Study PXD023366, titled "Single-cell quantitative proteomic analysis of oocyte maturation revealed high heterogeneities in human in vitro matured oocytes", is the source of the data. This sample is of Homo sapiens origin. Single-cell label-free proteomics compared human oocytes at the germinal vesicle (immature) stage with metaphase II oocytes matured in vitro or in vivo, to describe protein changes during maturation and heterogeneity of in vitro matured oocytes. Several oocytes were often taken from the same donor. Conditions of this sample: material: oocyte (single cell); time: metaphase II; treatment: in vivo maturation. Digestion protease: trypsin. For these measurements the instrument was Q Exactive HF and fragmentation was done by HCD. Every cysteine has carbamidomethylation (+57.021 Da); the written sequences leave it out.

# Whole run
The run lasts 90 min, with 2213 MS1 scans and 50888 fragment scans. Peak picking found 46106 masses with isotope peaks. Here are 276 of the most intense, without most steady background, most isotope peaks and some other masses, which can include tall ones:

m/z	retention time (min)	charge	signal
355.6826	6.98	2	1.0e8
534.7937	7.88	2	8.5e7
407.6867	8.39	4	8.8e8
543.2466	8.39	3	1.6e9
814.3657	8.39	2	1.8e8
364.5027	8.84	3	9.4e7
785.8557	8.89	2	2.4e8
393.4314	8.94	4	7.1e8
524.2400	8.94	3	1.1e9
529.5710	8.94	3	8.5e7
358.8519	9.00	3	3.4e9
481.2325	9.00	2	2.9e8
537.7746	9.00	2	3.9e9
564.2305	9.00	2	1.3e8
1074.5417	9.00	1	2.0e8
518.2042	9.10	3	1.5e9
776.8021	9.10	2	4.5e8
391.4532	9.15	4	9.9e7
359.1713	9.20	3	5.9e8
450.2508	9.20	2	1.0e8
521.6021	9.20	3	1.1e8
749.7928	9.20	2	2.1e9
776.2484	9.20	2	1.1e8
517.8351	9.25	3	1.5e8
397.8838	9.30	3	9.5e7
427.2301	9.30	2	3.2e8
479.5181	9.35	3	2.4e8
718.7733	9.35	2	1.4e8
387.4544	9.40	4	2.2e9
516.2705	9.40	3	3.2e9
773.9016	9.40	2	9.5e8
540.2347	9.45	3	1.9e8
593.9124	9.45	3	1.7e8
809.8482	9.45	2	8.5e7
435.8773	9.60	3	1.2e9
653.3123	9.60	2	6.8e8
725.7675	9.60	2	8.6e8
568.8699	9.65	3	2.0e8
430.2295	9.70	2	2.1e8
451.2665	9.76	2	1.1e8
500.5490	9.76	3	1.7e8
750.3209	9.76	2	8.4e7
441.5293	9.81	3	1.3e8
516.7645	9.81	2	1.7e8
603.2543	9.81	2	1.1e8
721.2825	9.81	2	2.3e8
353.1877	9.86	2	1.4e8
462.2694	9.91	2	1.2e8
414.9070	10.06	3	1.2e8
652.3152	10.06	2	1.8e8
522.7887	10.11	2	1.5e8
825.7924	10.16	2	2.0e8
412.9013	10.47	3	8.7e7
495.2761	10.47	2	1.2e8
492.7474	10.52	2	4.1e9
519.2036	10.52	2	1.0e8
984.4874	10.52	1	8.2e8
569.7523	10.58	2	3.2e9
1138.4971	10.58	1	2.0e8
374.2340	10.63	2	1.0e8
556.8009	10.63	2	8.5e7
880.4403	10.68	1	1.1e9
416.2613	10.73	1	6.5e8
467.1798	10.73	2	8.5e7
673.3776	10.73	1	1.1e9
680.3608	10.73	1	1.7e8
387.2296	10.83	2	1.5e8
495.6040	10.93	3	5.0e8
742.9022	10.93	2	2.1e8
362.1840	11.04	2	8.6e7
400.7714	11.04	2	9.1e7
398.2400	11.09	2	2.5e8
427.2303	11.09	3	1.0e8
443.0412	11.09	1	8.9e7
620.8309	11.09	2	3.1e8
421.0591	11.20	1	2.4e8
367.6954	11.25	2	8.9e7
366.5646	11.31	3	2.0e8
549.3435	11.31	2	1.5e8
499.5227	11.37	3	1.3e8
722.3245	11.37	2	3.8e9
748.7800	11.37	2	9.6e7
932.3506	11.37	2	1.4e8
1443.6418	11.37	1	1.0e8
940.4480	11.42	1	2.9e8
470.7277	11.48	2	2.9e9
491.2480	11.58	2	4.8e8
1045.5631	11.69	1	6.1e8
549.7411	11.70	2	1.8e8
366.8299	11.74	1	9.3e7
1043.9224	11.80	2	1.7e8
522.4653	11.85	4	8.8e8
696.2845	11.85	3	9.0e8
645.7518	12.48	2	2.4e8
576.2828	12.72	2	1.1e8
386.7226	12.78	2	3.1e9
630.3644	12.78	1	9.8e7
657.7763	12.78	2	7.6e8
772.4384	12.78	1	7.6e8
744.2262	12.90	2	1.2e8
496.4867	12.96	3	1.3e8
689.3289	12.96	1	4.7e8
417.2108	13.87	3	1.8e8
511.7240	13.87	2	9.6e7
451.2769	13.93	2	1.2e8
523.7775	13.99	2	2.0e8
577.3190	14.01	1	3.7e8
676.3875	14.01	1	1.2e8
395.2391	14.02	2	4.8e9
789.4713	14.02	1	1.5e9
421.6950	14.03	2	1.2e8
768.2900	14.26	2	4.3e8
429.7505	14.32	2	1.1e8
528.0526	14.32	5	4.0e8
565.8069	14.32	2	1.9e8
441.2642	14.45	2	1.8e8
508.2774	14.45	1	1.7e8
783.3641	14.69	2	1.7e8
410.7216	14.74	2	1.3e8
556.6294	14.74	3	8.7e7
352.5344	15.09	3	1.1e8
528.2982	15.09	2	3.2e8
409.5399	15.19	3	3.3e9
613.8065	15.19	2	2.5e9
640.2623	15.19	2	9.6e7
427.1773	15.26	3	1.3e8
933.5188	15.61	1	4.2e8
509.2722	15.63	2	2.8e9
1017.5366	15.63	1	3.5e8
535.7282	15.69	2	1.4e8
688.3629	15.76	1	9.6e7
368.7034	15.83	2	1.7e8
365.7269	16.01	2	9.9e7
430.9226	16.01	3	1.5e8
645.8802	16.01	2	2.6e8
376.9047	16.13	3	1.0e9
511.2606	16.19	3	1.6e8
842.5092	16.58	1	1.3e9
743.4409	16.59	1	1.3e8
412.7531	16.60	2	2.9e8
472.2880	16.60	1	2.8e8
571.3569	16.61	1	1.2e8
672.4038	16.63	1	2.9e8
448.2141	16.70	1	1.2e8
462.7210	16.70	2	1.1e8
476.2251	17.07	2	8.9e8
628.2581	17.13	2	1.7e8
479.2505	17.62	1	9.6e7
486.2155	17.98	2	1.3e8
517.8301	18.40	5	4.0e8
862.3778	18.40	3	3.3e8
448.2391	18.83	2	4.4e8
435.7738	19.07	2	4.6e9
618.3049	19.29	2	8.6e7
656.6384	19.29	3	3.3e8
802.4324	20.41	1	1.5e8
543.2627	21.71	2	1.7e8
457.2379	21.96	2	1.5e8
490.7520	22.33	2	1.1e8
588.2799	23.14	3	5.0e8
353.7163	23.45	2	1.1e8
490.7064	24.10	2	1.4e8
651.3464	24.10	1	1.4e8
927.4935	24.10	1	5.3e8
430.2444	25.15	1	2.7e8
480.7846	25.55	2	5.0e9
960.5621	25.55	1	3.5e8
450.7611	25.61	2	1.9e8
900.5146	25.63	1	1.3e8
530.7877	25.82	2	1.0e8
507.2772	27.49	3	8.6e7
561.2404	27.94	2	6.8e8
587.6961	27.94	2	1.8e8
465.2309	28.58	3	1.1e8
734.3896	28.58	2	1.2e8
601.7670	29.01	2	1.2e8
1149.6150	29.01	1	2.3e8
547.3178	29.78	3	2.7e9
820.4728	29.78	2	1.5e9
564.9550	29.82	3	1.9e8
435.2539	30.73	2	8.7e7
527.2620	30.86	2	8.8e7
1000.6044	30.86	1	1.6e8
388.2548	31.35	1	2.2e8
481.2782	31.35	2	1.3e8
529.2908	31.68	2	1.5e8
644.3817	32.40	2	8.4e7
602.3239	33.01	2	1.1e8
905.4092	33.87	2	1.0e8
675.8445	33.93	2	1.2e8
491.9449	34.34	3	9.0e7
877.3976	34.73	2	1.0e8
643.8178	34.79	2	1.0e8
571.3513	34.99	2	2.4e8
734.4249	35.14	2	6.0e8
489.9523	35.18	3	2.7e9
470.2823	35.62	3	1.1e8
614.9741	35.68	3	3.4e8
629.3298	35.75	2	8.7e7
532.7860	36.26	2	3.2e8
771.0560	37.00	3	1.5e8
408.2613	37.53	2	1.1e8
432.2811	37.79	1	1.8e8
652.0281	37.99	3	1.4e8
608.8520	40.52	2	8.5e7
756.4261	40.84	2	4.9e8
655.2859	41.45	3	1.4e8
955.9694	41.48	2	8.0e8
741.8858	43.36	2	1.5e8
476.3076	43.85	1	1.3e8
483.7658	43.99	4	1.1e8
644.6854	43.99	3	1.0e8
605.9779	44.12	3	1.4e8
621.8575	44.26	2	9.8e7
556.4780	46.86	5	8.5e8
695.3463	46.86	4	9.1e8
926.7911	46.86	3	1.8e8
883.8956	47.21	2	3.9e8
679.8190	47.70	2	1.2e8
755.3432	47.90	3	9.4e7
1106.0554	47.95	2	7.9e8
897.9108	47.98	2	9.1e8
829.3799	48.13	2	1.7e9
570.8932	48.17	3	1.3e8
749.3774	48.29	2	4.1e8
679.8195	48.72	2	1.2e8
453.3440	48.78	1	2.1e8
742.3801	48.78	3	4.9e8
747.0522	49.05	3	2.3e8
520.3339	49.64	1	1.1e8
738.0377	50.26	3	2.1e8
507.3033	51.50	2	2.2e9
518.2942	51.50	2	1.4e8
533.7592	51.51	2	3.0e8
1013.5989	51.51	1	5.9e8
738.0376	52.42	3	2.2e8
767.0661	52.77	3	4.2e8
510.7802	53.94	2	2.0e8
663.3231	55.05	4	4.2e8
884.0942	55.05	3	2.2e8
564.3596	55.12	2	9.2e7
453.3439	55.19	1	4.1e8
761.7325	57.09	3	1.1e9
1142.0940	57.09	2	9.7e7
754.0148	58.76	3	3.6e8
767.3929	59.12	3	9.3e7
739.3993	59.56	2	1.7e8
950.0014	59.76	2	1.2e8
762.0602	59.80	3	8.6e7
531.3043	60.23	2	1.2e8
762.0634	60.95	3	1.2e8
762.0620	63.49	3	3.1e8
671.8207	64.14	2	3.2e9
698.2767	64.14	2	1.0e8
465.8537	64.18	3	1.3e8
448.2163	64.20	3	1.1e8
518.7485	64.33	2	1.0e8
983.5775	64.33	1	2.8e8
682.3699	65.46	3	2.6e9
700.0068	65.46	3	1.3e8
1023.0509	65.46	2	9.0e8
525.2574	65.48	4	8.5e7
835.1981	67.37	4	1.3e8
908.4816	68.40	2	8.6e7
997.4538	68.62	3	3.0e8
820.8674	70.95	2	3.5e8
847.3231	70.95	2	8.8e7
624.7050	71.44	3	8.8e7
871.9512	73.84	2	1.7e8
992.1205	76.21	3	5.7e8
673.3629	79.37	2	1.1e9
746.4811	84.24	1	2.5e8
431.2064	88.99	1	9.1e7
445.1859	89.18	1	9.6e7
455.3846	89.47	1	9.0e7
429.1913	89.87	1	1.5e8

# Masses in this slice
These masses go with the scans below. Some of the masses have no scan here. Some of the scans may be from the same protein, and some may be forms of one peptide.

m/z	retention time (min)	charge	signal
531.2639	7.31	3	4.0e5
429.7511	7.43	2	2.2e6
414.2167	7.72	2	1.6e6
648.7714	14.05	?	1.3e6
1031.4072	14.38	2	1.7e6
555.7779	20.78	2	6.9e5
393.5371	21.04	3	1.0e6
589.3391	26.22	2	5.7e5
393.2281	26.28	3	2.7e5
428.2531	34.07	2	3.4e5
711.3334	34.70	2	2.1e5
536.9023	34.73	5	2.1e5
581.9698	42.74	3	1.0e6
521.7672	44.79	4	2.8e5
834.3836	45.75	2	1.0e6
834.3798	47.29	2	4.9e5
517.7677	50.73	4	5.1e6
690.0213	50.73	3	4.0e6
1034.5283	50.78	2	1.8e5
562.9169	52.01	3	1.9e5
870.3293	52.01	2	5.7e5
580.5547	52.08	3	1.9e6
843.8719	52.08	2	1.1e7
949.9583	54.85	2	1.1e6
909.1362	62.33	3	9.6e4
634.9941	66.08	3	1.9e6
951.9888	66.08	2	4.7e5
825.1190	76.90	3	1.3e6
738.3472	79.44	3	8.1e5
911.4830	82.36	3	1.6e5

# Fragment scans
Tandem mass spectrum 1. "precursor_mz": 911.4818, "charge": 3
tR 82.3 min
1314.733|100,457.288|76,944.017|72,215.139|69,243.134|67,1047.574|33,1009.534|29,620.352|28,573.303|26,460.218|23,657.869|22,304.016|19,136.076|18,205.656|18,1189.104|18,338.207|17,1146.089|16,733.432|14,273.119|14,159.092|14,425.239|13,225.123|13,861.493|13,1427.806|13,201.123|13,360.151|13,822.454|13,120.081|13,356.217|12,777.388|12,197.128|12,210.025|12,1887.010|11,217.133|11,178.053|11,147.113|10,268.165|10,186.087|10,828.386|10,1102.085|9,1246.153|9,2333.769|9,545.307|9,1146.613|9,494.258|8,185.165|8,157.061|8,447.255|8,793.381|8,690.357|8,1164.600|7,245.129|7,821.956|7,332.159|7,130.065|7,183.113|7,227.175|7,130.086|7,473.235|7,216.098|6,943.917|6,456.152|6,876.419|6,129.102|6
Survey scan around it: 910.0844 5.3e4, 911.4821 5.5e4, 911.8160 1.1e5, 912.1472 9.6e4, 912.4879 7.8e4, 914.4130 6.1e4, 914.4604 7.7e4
Rank 1: ELLSSGQMPFSQLPAVWQLYPGRK 99%
Fragment annotation:
* 120.081 = Imm-F
* 129.102 = y1-H2O
* 130.086 = y1-NH3
* 136.076 = Imm-Y
* 147.113 = y1
* 159.092 = Imm-W
* 183.113 = internal LS-H2O
* 186.087 = internal GQ
* 201.123 = internal LS
* 215.139 = a2
* 216.098 = internal SQ
* 217.133 = internal PF-CO
* 225.123 = b2-H2O
* 227.175 = internal LL
* 243.134 = b2
* 245.129 = internal PF
* 268.165 = internal PAV
* 273.119 = internal SGQ
* 332.159 = internal PFS
* 338.207 = b3-H2O
* 356.217 = b3
* 360.151 = internal SSGQ
* 425.239 = b4-H2O
* 457.288 = y4
* 460.218 = internal PFSQ
* 573.303 = internal PFSQL
* 620.352 = y5
* 657.869 = y11²⁺
* 733.432 = y6
* 821.956 = y14²⁺
* 822.454 = y14²⁺ isotope
* 828.386 = b8-H2O
* 861.493 = y7
* 944.017 = y16²⁺
* 1009.534 = y17²⁺
* 1047.574 = y8
* 1102.085 = y19²⁺
* 1189.104 = y21²⁺
* 1314.733 = y11
* 1427.806 = y12
* 1887.010 = y16

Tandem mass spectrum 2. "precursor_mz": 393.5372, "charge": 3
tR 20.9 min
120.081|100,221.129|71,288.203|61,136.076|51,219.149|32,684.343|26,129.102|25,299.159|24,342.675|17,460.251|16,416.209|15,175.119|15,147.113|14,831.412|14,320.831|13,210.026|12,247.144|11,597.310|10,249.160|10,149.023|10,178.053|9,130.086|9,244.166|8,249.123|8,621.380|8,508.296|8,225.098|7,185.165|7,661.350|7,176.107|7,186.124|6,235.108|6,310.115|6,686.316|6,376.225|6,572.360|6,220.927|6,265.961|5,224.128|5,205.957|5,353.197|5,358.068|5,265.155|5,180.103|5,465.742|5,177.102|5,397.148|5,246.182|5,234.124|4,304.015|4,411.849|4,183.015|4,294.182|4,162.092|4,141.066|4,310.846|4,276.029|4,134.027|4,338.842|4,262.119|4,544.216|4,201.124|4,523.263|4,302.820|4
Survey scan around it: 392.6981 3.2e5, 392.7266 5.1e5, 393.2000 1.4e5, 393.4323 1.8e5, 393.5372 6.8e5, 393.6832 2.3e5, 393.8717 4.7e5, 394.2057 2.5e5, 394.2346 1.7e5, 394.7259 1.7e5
Rank 1: TFVFSHGDLR 99%
Fragment annotation:
* 120.081 = Imm-F
* 175.119 = y1
* 219.149 = internal FV-CO
* 221.129 = a2
* 225.098 = internal SH
* 235.108 = internal FS
* 247.144 = internal FV
* 249.123 = b2
* 288.203 = y2
* 299.159 = y5²⁺
* 310.115 = internal HGD
* 342.675 = y6²⁺
* 397.148 = internal SHGD
* 416.209 = y7²⁺
* 460.251 = y4
* 465.742 = y8²⁺
* 597.310 = y5
* 684.343 = y6
* 831.412 = y7

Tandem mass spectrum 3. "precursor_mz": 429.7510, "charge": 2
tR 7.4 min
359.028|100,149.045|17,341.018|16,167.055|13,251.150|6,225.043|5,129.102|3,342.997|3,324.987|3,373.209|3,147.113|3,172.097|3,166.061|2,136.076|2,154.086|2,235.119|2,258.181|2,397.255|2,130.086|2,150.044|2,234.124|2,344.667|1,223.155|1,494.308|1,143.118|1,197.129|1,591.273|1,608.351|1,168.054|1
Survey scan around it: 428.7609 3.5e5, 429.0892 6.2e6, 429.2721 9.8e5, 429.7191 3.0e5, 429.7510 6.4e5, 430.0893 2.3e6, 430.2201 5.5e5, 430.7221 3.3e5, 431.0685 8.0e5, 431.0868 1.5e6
Rank 1: LHNPHLK 90%
Fragment annotation:
* 129.102 = y1-H2O
* 130.086 = y1-NH3
* 147.113 = y1
* 223.155 = a2
* 251.150 = b2
* 373.209 = y6²⁺
* 397.255 = y3
* 494.308 = y4
* 608.351 = y5

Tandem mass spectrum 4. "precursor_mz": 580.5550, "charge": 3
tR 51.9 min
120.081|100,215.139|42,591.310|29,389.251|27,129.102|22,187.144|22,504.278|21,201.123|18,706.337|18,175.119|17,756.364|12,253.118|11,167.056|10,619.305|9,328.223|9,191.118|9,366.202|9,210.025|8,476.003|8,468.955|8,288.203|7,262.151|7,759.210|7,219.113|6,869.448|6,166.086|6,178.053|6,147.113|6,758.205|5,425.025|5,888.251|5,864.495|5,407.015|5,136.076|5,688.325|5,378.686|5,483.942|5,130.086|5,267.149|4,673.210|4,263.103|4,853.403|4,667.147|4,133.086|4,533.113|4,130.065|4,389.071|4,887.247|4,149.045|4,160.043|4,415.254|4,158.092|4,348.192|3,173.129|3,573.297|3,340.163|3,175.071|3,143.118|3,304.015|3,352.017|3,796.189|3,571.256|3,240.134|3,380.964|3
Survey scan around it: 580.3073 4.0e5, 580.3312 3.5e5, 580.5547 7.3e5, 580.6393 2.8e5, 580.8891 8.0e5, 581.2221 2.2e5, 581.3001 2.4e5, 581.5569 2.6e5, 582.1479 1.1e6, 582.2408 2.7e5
Rank 1: FAMEPEEFDSDTLR with an iron(III) ion in place of three protons (+52.911 Da); the site is not settled 90%
Fragment annotation:
* 120.081 = Imm-F
* 158.092 = y1-NH3
* 175.119 = y1
* 187.144 = internal TL-CO
* 191.118 = a2
* 215.139 = internal TL
* 219.113 = b2
* 263.103 = internal FD
* 288.203 = y2
* 389.251 = y3
* 504.278 = y4
* 573.297 = y5-H2O
* 591.310 = y5
* 688.325 = y6-H2O
* 706.337 = y6
* 758.205 = b6
* 853.403 = y7
* 887.247 = b7

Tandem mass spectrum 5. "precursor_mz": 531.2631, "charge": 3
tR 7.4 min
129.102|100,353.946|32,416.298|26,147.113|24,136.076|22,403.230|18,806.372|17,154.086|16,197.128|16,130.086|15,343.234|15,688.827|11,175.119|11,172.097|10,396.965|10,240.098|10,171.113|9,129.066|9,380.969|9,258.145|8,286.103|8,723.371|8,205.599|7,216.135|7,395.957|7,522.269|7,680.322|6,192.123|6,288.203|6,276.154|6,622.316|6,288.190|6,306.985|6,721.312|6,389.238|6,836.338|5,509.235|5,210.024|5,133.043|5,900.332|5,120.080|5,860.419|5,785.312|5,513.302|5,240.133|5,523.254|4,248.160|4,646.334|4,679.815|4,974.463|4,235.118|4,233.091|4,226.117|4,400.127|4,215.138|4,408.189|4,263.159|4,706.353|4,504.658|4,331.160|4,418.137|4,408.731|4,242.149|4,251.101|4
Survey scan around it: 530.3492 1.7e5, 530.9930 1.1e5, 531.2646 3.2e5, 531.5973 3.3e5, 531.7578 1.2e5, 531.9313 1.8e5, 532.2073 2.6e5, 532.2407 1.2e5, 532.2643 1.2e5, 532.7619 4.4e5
Rank 1: SKDSTVNHTLTCTK 99%
Fragment annotation:
* 129.102 = y1-H2O
* 130.086 = y1-NH3
* 133.043 = Imm-C(cam)
* 147.113 = y1
* 216.135 = b2
* 248.160 = y2
* 331.160 = b3
* 408.189 = y3
* 509.235 = y4
* 622.316 = y5
* 679.815 = y12-H2O²⁺
* 680.322 = y12-NH3²⁺
* 688.827 = y12²⁺
* 706.353 = y6-NH3
* 723.371 = y6
* 860.419 = y7
* 974.463 = y8

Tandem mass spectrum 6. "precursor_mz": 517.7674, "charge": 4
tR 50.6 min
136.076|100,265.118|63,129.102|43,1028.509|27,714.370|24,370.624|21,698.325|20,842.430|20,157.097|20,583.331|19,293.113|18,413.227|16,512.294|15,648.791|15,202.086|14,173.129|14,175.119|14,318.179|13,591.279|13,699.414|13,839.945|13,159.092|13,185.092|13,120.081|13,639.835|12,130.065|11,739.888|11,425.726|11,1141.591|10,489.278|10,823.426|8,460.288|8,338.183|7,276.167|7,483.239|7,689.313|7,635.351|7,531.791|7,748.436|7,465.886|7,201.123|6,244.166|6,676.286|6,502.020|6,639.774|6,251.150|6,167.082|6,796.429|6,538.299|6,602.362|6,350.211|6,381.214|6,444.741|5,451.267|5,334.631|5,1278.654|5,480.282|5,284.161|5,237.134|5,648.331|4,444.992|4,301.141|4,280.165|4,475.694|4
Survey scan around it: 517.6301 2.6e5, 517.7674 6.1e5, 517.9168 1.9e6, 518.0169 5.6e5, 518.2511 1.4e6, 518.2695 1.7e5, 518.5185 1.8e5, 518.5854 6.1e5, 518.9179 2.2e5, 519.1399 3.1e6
Rank 1: YEPSITVHLWQMAVHTR 99%
Fragment annotation:
* 136.076 = Imm-Y
* 157.097 = internal PS-CO
* 159.092 = Imm-W
* 167.082 = internal PS-H2O
* 173.129 = internal SI-CO
* 175.119 = y1
* 185.092 = internal PS
* 201.123 = internal SI
* 237.134 = internal VH
* 251.150 = internal HL
* 265.118 = a2
* 276.167 = y2
* 293.113 = b2
* 338.183 = internal TVH
* 413.227 = y3
* 444.741 = y15⁴⁺
* 444.992 = y15⁴⁺ isotope
* 451.267 = internal ITVH
* 512.294 = y4
* 583.331 = y5
* 635.351 = internal PSITVH
* 639.835 = y10²⁺
* 714.370 = y6
* 739.888 = y12²⁺
* 796.429 = y13²⁺
* 839.945 = y14²⁺
* 842.430 = y7
* 1028.509 = y8
* 1141.591 = y9
* 1278.654 = y10

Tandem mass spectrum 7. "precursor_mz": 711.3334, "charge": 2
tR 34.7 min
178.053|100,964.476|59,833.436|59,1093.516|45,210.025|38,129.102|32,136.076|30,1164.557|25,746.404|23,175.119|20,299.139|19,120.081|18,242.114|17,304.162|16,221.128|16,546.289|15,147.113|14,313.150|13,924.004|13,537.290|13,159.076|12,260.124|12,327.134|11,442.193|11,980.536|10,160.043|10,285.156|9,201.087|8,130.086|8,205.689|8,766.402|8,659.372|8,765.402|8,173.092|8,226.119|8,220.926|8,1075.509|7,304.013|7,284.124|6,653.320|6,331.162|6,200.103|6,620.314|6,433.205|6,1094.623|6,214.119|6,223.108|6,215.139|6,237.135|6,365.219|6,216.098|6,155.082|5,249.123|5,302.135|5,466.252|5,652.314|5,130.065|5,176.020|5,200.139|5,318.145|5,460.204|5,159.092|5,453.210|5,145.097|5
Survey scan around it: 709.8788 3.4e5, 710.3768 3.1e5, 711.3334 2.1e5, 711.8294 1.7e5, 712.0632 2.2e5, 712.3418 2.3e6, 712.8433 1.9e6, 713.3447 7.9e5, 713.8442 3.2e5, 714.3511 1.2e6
Rank 1: no peptide assigned

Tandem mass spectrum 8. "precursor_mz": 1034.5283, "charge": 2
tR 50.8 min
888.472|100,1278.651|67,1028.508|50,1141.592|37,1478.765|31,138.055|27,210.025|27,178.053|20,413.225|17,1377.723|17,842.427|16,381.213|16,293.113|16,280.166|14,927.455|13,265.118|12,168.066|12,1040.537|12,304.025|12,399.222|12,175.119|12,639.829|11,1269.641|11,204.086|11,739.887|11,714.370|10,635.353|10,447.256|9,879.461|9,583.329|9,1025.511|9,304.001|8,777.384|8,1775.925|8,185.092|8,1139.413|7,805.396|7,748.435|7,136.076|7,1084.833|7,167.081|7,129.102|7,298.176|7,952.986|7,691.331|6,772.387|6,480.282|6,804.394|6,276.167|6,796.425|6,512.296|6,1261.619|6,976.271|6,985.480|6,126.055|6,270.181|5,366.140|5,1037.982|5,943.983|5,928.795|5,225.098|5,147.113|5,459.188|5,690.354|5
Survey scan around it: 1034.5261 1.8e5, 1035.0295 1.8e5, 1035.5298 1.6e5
The same neutral mass as scan 6, at another charge and at about the same time. Recurring here: scan 6's y6, y7, y8, y9, y10, y10²⁺, y12²⁺ and y13²⁺.
Rank 1: YEPSITVHLWQMAVHTR 99%
Fragment annotation:
* 136.076 = Imm-Y
* 167.081 = internal PS-H2O
* 175.119 = y1
* 185.092 = internal PS
* 265.118 = a2
* 276.167 = y2
* 280.166 = internal PSI-H2O
* 293.113 = b2
* 298.176 = internal PSI
* 399.222 = internal PSIT
* 413.225 = y3
* 459.188 = b4-H2O
* 512.296 = y4
* 583.329 = y5
* 635.353 = internal PSITVH
* 639.829 = y10²⁺
* 691.331 = b6
* 714.370 = y6
* 739.887 = y12²⁺
* 772.387 = b7-H2O
* 796.425 = y13²⁺
* 842.427 = y7
* 879.461 = y15-H2O²⁺
* 888.472 = y15²⁺
* 927.455 = b8
* 943.983 = y16-H2O²⁺
* 952.986 = y16²⁺
* 1025.511 = precursor-H2O²⁺
* 1028.508 = y8
* 1040.537 = b9
* 1141.592 = y9
* 1261.619 = y10-NH3
* 1278.651 = y10
* 1377.723 = y11
* 1478.765 = y12
* 1775.925 = y15

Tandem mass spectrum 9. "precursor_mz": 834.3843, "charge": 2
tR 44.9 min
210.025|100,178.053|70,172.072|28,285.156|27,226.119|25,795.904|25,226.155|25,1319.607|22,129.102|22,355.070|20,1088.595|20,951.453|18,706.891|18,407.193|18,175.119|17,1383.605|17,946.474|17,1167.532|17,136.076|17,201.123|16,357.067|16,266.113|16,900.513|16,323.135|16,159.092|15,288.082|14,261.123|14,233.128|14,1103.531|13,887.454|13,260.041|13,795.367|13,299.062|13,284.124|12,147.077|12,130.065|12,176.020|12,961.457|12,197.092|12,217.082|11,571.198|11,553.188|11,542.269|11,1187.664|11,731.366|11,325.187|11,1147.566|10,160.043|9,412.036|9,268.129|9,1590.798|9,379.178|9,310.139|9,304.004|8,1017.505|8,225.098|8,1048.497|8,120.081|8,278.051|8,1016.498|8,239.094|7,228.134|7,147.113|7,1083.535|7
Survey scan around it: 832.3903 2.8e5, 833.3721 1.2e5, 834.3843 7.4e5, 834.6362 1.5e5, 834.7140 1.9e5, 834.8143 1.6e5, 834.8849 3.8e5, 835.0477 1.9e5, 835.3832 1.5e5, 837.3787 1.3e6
Rank 1: NGLSESEGVMWVGM[Oxidation]R 95%
Fragment annotation:
* 159.092 = Imm-W
* 172.072 = b2
* 175.119 = y1
* 268.129 = b3-NH3
* 285.156 = b3
* 379.178 = y3
* 731.366 = y6-CH4SO
* 795.367 = y6
* 887.454 = y8-CH4SO
* 951.453 = y8
* 1016.498 = y9-CH4SO
* 1017.505 = y9-CH4SO isotope
* 1103.531 = y10-CH4SO
* 1167.532 = y10
* 1319.607 = y12-CH4SO
* 1383.605 = y12

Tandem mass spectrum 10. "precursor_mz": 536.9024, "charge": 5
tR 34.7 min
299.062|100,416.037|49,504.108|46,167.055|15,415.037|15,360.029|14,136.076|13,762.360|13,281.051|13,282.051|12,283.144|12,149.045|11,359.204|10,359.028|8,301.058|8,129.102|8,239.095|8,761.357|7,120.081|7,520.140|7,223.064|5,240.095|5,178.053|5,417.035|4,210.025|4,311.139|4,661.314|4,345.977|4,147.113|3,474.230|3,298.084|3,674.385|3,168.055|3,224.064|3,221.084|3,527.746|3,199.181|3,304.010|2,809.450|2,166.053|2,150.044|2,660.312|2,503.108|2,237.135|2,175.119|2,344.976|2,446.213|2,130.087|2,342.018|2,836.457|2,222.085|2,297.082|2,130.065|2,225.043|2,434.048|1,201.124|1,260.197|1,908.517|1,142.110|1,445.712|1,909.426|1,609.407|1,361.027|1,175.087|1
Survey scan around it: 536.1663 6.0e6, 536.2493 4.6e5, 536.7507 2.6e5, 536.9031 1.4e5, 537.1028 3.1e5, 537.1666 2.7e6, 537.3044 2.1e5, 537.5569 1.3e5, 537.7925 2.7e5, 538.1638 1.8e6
Rank 1: ILKDQDTLSQHGIHDGLTVHLVIK 60%
Fragment annotation:
* 129.102 = y1-H2O
* 130.087 = y1-NH3
* 147.113 = y1
* 199.181 = a2
* 260.197 = y2
* 609.407 = y5
Looks chimeric with: YFTWDPSR, 2+, precursor 536.25. Ions: y1 175.119, b2 311.139, y3 359.204, y4 474.230, y5 660.312, y6 761.357

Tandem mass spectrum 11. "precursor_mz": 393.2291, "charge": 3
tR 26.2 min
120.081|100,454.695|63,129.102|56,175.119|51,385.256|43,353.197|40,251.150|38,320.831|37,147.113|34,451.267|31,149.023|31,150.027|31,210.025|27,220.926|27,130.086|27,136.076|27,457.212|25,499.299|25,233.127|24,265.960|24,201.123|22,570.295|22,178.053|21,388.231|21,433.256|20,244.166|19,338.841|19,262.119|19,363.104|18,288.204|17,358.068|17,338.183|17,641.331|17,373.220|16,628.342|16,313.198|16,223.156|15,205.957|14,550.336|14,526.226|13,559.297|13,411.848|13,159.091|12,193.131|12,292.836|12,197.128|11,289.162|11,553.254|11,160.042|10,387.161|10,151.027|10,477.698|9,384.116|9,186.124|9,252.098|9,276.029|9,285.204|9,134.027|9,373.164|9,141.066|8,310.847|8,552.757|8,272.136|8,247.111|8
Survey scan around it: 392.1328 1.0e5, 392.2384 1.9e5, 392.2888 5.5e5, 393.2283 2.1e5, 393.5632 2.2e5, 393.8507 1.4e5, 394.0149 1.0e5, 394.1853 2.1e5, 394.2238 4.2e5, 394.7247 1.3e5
Rank 1: HLSLVENPLR 99%
Fragment annotation:
* 175.119 = y1
* 193.131 = y3²⁺
* 223.156 = a2
* 251.150 = b2
* 288.204 = y2
* 338.183 = b3
* 385.256 = y3
* 433.256 = b4-H2O
* 451.267 = b4
* 499.299 = y4
* 550.336 = b5
* 628.342 = y5

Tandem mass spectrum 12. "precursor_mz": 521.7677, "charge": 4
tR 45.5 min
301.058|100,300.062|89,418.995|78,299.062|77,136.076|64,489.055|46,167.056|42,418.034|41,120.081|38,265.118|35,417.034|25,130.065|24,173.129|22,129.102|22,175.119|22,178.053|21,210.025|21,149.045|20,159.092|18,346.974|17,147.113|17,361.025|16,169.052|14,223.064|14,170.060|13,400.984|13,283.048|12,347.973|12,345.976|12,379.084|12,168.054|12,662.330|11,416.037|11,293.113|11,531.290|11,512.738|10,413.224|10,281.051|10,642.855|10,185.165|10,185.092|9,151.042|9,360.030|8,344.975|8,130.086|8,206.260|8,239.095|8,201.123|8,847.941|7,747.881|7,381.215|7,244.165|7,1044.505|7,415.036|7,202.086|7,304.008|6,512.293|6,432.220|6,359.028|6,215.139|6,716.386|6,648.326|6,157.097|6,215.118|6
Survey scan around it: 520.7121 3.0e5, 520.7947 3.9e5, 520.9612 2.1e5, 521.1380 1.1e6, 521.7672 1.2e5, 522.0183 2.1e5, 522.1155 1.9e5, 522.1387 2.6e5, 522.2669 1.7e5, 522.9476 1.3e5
Relative to scan 8, the neutral mass is about 16.00 Da heavier. Shared peaks include that scan's b2, y1, y3 and y4. Moved by the same mass, divided by the ion's charge: that scan's y8 to 1044.505, y12²⁺ to 747.881.
Rank 1: YEPSITVHLWQM[Oxidation]AVHTR 99%
Fragment annotation:
* 136.076 = Imm-Y
* 159.092 = Imm-W
* 175.119 = y1
* 265.118 = a2
* 293.113 = b2
* 413.224 = y3
* 432.220 = y10³⁺
* 512.293 = y4
* 747.881 = y12²⁺
* 847.941 = y14²⁺
* 1044.505 = y8

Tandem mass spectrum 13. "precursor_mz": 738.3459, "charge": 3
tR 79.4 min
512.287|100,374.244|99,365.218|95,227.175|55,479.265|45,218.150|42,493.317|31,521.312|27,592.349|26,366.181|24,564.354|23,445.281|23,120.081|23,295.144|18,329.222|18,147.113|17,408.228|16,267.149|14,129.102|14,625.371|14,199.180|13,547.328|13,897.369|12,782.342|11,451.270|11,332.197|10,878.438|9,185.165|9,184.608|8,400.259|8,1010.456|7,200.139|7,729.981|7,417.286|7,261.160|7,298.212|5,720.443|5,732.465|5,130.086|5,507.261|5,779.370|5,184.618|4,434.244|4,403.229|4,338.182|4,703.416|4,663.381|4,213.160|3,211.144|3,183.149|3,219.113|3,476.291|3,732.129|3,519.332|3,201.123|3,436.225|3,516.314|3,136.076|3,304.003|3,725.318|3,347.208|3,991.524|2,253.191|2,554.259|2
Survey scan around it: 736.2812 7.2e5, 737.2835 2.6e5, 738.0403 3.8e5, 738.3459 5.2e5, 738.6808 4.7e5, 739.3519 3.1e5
Rank 1: LVPLLDTGDIIIDGGNSEYR with an iron(III) ion in place of three protons (+52.911 Da); the site is not settled 40%
Fragment annotation:
* 136.076 = Imm-Y
* 185.165 = a2
* 213.160 = b2
* 338.182 = y2
* 554.259 = y4
* 725.318 = y6
* 782.342 = y7
* 897.369 = y8
* 1010.456 = y9

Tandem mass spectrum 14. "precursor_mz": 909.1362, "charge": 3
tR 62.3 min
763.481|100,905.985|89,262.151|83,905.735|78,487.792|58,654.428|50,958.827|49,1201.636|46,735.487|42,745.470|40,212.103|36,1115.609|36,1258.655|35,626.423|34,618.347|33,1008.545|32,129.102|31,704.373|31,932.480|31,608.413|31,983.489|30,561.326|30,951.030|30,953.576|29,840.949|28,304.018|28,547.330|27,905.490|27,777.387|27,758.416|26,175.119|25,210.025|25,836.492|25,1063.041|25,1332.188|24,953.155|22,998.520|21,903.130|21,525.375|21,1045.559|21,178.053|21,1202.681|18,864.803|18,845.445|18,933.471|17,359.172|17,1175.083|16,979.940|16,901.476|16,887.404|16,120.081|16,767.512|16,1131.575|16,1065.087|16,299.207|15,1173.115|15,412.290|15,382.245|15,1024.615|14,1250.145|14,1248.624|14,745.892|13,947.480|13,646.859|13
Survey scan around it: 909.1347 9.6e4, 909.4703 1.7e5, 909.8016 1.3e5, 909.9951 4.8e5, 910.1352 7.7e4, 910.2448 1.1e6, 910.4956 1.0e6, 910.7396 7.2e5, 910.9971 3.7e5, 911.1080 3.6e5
Rank 1: KTFSHELSDFGLESTAGEIPVVAIR, carrying a sodium ion in place of a proton (+21.982 Da) at an undetermined site 40%
Fragment annotation:
* 120.081 = Imm-F
* 175.119 = y1
* 654.428 = y6
* 758.416 = y15-H2O²⁺
* 767.512 = y7
* 840.949 = y16²⁺
* 903.130 = precursor-H2O³⁺
* 933.471 = y18-NH3²⁺
* 953.576 = y9
* 979.940 = b18²⁺
* 998.520 = y19²⁺
* 1024.615 = y10
* 1063.041 = y20²⁺
* 1131.575 = y21²⁺
* 1175.083 = y22²⁺
* 1248.624 = y23²⁺

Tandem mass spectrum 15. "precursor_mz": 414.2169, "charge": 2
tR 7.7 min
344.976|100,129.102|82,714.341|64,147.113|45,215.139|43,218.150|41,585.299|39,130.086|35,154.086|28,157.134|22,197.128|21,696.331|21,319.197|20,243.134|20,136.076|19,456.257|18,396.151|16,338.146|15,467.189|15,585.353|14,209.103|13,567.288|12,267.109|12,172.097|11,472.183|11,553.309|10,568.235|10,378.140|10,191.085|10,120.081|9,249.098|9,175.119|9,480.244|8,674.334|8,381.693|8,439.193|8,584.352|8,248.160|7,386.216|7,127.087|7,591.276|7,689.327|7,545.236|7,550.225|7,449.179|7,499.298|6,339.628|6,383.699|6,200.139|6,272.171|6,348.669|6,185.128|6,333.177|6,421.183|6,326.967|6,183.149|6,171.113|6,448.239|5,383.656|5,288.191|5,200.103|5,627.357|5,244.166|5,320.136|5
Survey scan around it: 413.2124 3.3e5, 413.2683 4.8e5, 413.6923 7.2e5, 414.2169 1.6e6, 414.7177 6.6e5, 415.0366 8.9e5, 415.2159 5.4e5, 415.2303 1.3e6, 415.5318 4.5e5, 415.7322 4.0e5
Rank 1: IEEHATK 99%
Fragment annotation:
* 129.102 = y1-H2O
* 130.086 = y1-NH3
* 147.113 = y1
* 215.139 = a2
* 243.134 = b2
* 248.160 = y2
* 319.197 = y3
* 320.136 = internal EHA-H2O
* 338.146 = internal EHA
* 348.669 = y6-H2O²⁺
* 378.140 = internal EEH-H2O
* 396.151 = internal EEH
* 439.193 = internal EHAT
* 456.257 = y4
* 467.189 = internal EEHA
* 567.288 = y5-H2O
* 585.299 = y5
* 696.331 = y6-H2O
* 714.341 = y6

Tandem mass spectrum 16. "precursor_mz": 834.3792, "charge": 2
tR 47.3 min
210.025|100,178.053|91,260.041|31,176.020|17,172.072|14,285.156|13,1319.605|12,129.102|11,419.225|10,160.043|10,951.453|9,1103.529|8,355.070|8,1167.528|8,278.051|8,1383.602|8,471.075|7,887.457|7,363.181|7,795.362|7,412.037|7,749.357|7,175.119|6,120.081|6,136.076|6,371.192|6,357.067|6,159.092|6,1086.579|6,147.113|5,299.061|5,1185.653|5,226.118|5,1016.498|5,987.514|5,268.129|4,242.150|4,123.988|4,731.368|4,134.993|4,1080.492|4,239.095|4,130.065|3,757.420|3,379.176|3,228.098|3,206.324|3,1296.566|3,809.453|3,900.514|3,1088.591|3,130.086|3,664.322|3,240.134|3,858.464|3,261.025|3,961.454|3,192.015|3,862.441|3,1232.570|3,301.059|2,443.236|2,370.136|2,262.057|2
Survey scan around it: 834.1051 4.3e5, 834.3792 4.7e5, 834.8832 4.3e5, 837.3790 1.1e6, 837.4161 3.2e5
The same precursor as scan 9, but 2 min later. The peaks in common include that scan's b2, b3, y1, y3, y6, y8, y10 and y12.
Rank 1: NGLSESEGVMWVGM[Oxidation]R 80% / NGLSESEGVM[Oxidation]WVGMR 20%
The fragments leave the site open.
Fragment annotation under the best match:
* 159.092 = Imm-W
* 172.072 = b2
* 175.119 = y1
* 268.129 = b3-NH3
* 285.156 = b3
* 379.176 = y3
* 664.322 = y5
* 731.368 = y6-CH4SO
* 795.362 = y6
* 887.457 = y8-CH4SO
* 951.453 = y8
* 1016.498 = y9-CH4SO
* 1080.492 = y9
* 1103.529 = y10-CH4SO
* 1167.528 = y10
* 1232.570 = y11-CH4SO
* 1296.566 = y11
* 1319.605 = y12-CH4SO
* 1383.602 = y12

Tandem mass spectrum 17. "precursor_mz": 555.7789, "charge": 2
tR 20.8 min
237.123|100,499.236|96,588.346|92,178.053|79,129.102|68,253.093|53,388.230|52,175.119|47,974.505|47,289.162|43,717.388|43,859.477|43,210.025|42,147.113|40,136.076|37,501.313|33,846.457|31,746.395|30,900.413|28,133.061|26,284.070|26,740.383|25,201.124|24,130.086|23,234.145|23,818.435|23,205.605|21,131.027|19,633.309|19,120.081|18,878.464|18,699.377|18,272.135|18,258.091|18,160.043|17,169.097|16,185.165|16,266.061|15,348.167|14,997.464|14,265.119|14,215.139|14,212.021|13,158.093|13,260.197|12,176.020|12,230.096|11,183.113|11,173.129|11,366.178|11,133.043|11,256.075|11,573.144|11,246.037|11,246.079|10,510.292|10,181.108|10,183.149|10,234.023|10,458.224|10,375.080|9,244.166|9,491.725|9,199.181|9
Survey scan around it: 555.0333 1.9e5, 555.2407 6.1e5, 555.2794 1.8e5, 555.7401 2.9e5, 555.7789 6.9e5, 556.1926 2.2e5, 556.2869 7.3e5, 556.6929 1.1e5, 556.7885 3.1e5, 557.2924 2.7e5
Rank 1: LPCTEYLSK 99%
Fragment annotation:
* 129.102 = y1-H2O
* 130.086 = y1-NH3
* 133.043 = Imm-C(cam)
* 136.076 = Imm-Y
* 147.113 = y1
* 183.149 = a2
* 234.145 = y2
* 499.236 = y8²⁺
* 510.292 = y4
* 740.383 = y6
* 900.413 = y7
* 997.464 = y8

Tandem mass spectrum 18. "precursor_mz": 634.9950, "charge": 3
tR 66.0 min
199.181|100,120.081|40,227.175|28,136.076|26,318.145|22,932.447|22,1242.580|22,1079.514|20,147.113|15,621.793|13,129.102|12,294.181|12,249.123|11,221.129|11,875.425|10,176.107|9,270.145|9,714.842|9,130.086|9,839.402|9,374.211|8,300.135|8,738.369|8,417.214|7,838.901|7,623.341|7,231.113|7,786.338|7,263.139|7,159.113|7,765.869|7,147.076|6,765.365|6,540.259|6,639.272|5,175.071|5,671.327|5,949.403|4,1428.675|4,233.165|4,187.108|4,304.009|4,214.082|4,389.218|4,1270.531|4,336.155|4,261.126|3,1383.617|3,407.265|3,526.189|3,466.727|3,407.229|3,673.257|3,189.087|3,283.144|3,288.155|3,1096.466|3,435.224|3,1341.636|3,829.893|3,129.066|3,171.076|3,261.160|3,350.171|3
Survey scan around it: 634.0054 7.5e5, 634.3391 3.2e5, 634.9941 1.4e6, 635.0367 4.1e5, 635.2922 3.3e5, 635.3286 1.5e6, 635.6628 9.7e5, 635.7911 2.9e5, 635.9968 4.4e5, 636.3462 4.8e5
Rank 1: LIFTSVYFGHDSELFK 99%
Fragment annotation:
* 120.081 = Imm-F
* 129.102 = y1-H2O
* 130.086 = y1-NH3
* 136.076 = Imm-Y
* 147.113 = y1
* 159.113 = internal SV-CO
* 171.076 = internal TS-H2O
* 187.108 = internal SV
* 189.087 = internal TS
* 199.181 = a2
* 221.129 = internal FT-CO
* 227.175 = b2
* 231.113 = internal FT-H2O
* 233.165 = internal IF-CO
* 249.123 = internal FT
* 261.160 = internal IF
* 263.139 = internal VY
* 270.145 = internal TSV-H2O
* 288.155 = internal TSV
* 294.181 = y2
* 318.145 = internal FTS-H2O
* 336.155 = internal FTS
* 350.171 = internal SVY
* 407.265 = y3
* 435.224 = internal FTSV
* 466.727 = y8²⁺
* 540.259 = y9²⁺
* 621.793 = y10²⁺
* 623.341 = y5
* 671.327 = y11²⁺
* 714.842 = y12²⁺
* 738.369 = y6
* 765.365 = y13²⁺
* 765.869 = y13²⁺ isotope
* 829.893 = y14-H2O²⁺
* 838.901 = y14²⁺
* 839.402 = y14²⁺ isotope
* 875.425 = y7
* 932.447 = y8
* 1079.514 = y9
* 1242.580 = y10
* 1341.636 = y11
* 1428.675 = y12

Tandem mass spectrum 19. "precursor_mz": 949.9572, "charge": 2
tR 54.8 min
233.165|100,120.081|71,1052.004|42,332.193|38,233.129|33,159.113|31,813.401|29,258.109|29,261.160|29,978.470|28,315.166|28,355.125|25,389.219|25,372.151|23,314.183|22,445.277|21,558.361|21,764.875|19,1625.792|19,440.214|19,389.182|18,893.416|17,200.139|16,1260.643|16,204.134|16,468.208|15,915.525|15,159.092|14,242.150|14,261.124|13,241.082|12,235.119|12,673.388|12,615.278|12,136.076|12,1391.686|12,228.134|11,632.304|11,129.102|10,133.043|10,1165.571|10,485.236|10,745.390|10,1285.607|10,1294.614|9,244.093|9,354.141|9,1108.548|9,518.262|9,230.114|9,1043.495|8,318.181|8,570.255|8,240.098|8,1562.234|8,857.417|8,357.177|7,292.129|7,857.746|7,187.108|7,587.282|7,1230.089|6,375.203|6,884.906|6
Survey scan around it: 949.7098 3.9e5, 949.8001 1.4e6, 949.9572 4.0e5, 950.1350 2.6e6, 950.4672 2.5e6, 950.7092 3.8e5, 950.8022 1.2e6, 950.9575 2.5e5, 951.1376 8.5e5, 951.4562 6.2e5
Rank 1: ICPHMTEDNKDLIQGK 99%
Fragment annotation:
* 129.102 = y1-H2O
* 133.043 = Imm-C(cam)
* 187.108 = y2-NH3
* 204.134 = y2
* 314.183 = y3-H2O
* 315.166 = y3-NH3
* 332.193 = y3
* 445.277 = y4
* 558.361 = y5
* 673.388 = y6
* 764.875 = y13²⁺
* 813.401 = y14²⁺
* 884.906 = y15-NH3²⁺
* 893.416 = y15²⁺
* 915.525 = y8
* 1260.643 = y11
* 1391.686 = y12
* 1625.792 = y14

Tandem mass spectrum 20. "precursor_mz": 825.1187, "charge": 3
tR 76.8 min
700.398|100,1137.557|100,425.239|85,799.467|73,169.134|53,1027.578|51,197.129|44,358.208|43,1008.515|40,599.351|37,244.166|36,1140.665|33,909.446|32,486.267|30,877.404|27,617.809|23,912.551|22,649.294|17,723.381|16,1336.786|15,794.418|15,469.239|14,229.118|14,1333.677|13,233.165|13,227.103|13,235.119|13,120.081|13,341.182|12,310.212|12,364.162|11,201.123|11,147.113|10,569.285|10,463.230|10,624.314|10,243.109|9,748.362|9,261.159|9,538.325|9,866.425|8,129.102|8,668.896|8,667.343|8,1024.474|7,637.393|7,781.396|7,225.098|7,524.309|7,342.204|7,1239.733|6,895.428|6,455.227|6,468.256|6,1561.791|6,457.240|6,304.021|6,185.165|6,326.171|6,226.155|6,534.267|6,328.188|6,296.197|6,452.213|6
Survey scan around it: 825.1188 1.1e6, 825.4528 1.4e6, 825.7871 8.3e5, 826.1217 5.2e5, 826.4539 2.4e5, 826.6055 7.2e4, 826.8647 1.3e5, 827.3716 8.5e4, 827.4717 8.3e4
Rank 1: LFPHEVADVEPVLDLVTIQNPK 99%
Fragment annotation:
* 120.081 = Imm-F
* 129.102 = y1-H2O
* 147.113 = y1
* 169.134 = internal PV-CO
* 197.129 = internal PV
* 201.123 = internal VT
* 226.155 = y2-H2O
* 227.103 = internal EP
* 229.118 = internal EV
* 233.165 = a2
* 235.119 = internal PH
* 243.109 = internal QN
* 244.166 = y2
* 261.159 = b2
* 310.212 = internal PVL
* 326.171 = internal VEP
* 328.188 = internal VLD
* 341.182 = y3-NH3
* 342.204 = internal LDL
* 358.208 = b3
* 364.162 = internal PHE
* 425.239 = internal VEPV
* 455.227 = b8²⁺
* 457.240 = internal TIQN
* 463.230 = internal PHEV
* 468.256 = y4-H2O
* 469.239 = y4-NH3
* 486.267 = y4
* 534.267 = internal PHEVA
* 538.325 = internal PVLDL
* 569.285 = b10²⁺
* 599.351 = y5
* 617.809 = b11²⁺
* 624.314 = b5
* 637.393 = internal PVLDLV
* 649.294 = internal PHEVAD
* 667.343 = b12²⁺
* 668.896 = y12²⁺
* 700.398 = y6
* 723.381 = b6
* 781.396 = b14²⁺
* 794.418 = b7
* 799.467 = y7
* 909.446 = b8
* 912.551 = y8
* 1008.515 = b9
* 1027.578 = y9
* 1137.557 = b10
* 1140.665 = y10
* 1239.733 = y11
* 1333.677 = b12
* 1336.786 = y12
* 1561.791 = b14

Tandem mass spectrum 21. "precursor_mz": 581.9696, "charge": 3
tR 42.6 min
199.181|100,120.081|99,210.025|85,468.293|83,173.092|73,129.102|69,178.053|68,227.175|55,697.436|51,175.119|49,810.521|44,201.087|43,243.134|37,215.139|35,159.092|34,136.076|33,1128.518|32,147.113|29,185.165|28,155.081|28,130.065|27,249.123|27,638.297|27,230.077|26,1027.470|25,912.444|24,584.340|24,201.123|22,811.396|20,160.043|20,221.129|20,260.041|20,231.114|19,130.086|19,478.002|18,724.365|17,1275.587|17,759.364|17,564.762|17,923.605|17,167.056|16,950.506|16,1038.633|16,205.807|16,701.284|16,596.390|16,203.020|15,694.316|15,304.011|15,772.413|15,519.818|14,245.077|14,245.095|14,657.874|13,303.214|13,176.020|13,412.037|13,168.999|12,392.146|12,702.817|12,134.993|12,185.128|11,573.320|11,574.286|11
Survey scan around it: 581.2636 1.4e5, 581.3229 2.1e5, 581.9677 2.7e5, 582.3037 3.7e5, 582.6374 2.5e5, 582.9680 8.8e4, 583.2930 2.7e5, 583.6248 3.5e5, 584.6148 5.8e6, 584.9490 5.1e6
Rank 1: AEDNFEDIITKPPVR 99%
Fragment annotation:
* 120.081 = Imm-F
* 173.092 = a2
* 175.119 = y1
* 201.087 = b2
* 392.146 = internal FED
* 468.293 = y4
* 519.818 = y9²⁺
* 584.340 = y10²⁺
* 596.390 = y5
* 657.874 = y11²⁺
* 697.436 = y6
* 772.413 = y13²⁺
* 810.521 = y7
* 923.605 = y8
* 1038.633 = y9

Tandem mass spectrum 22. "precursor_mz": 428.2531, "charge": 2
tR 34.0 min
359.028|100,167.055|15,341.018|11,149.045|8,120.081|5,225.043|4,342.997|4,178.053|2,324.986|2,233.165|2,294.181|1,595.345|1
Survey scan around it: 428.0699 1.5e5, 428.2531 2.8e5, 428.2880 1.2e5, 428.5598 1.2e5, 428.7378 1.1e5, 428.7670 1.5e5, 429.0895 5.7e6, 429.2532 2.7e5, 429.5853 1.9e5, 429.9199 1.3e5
Rank 1: FLTTVFK 50%
Fragment annotation:
* 120.081 = Imm-F
* 233.165 = a2
* 294.181 = y2
* 595.345 = y5

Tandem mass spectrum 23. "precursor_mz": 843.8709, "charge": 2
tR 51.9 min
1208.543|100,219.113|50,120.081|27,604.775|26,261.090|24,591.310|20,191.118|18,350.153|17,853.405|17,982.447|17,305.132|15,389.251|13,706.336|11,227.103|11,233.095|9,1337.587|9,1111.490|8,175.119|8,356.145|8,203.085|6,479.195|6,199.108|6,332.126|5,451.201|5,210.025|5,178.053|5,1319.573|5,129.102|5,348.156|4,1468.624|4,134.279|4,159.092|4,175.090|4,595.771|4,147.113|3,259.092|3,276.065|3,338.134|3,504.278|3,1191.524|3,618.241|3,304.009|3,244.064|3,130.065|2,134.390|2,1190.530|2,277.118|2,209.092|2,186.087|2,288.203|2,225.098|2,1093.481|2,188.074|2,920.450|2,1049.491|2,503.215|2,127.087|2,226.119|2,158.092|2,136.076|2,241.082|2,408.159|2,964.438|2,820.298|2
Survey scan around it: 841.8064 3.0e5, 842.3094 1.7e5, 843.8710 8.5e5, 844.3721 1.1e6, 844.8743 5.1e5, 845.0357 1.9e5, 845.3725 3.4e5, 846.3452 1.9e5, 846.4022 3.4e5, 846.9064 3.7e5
Against scan 4, this peptide measures about 52.92 Da lighter. Shared peaks include that scan's b2, y1, y2, y3, y4, y5, y6 and y7.
Rank 1: FAMEPEEFDSDTLR 99%
Fragment annotation:
* 120.081 = Imm-F
* 158.092 = y1-NH3
* 175.090 = internal AM-CO
* 175.119 = y1
* 191.118 = a2
* 199.108 = internal EP-CO
* 203.085 = internal AM
* 209.092 = internal EP-H2O
* 219.113 = b2
* 227.103 = internal EP
* 233.095 = internal ME-CO
* 241.082 = internal EE-H2O
* 259.092 = internal EE
* 261.090 = internal ME
* 277.118 = internal EF
* 288.203 = y2
* 332.126 = internal AME
* 338.134 = internal EPE-H2O
* 350.153 = b3
* 356.145 = internal EPE
* 389.251 = y3
* 451.201 = a4
* 479.195 = b4
* 503.215 = internal PEEF
* 504.278 = y4
* 591.310 = y5
* 595.771 = y10-H2O²⁺
* 604.775 = y10²⁺
* 618.241 = internal PEEFD
* 706.336 = y6
* 853.405 = y7
* 964.438 = y8-H2O
* 982.447 = y8
* 1093.481 = y9-H2O
* 1111.490 = y9
* 1190.530 = y10-H2O
* 1191.524 = y10-NH3
* 1208.543 = y10
* 1319.573 = y11-H2O
* 1337.587 = y11
* 1468.624 = y12

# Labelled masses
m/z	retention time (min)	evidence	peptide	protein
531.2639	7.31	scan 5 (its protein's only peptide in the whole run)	SKDSTVNHTLTCTK	LGALS8 (rests on one peptide)
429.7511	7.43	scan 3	LHNPHLK	NLRP9
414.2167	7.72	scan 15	IEEHATK	PDIA4
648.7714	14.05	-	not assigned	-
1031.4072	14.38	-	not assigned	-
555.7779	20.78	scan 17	LPCTEYLSK	TDRD6
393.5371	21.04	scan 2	TFVFSHGDLR	NLRP9
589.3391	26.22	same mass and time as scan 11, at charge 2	HLSLVENPLR	NLRP9
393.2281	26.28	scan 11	HLSLVENPLR	NLRP9
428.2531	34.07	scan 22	FLTTVFK (uncertain)	NLRP9, if the peptide is right
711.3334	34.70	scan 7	not assigned	-
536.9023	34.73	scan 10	ILKDQDTLSQHGIHDGLTVHLVIK (uncertain)	UBQLN1, if the peptide is right
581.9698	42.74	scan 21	AEDNFEDIITKPPVR	DYNC1LI1
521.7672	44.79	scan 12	YEPSITVHLWQM[Oxidation]AVHTR	TCL1B
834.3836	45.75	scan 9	NGLSESEGVMWVGM[Oxidation]R	NLRP9
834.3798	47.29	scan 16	NGLSESEGVMWVGM[Oxidation]R (site uncertain)	NLRP9
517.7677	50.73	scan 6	YEPSITVHLWQMAVHTR	TCL1B
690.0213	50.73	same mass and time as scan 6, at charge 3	YEPSITVHLWQMAVHTR	TCL1B
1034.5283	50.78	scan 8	YEPSITVHLWQMAVHTR	TCL1B
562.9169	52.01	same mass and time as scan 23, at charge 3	FAMEPEEFDSDTLR	PDIA4
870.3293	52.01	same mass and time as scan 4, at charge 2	FAMEPEEFDSDTLR plus an iron(III) ion in place of three protons (+52.911 Da), site not determined	PDIA4
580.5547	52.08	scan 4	FAMEPEEFDSDTLR + an iron(III) ion in place of three protons (+52.911 Da) (site open)	PDIA4
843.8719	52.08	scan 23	FAMEPEEFDSDTLR	PDIA4
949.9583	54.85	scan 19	ICPHMTEDNKDLIQGK	PDIA3
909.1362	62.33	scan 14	KTFSHELSDFGLESTAGEIPVVAIR with a sodium ion in place of a proton (+21.982 Da); the site is not settled (only a guess)	PDIA3, if the peptide is right
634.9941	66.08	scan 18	LIFTSVYFGHDSELFK	NLRP9
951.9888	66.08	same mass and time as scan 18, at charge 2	LIFTSVYFGHDSELFK	NLRP9
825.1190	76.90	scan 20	LFPHEVADVEPVLDLVTIQNPK	TBCD
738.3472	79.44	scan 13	LVPLLDTGDIIIDGGNSEYR plus an iron(III) ion in place of three protons (+52.911 Da), site not determined (only a guess)	PGD, if the peptide is right
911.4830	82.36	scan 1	ELLSSGQMPFSQLPAVWQLYPGRK	TCL1B

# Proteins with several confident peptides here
- Scans 1, 6, 8 and 12: 2 peptides of T-cell leukemia/lymphoma protein 1B (TCL1B, O95988). These scans cover residues 55-95 of its 128 residues.
- Scans 2, 3, 9, 11, 16 and 18: 5 peptides of NACHT, LRR and PYD domains-containing protein 9 (NLRP9, Q7RTR0). These scans cover residues 407-416, 418-432, 664-679, 682-688 and 746-755 of its 991 residues. Scan 22 may belong here too.
- Scans 4, 15 and 23: 2 peptides of Protein disulfide-isomerase A4 (PDIA4, P13667). These scans cover residues 486-499 and 631-637 of its 645 residues.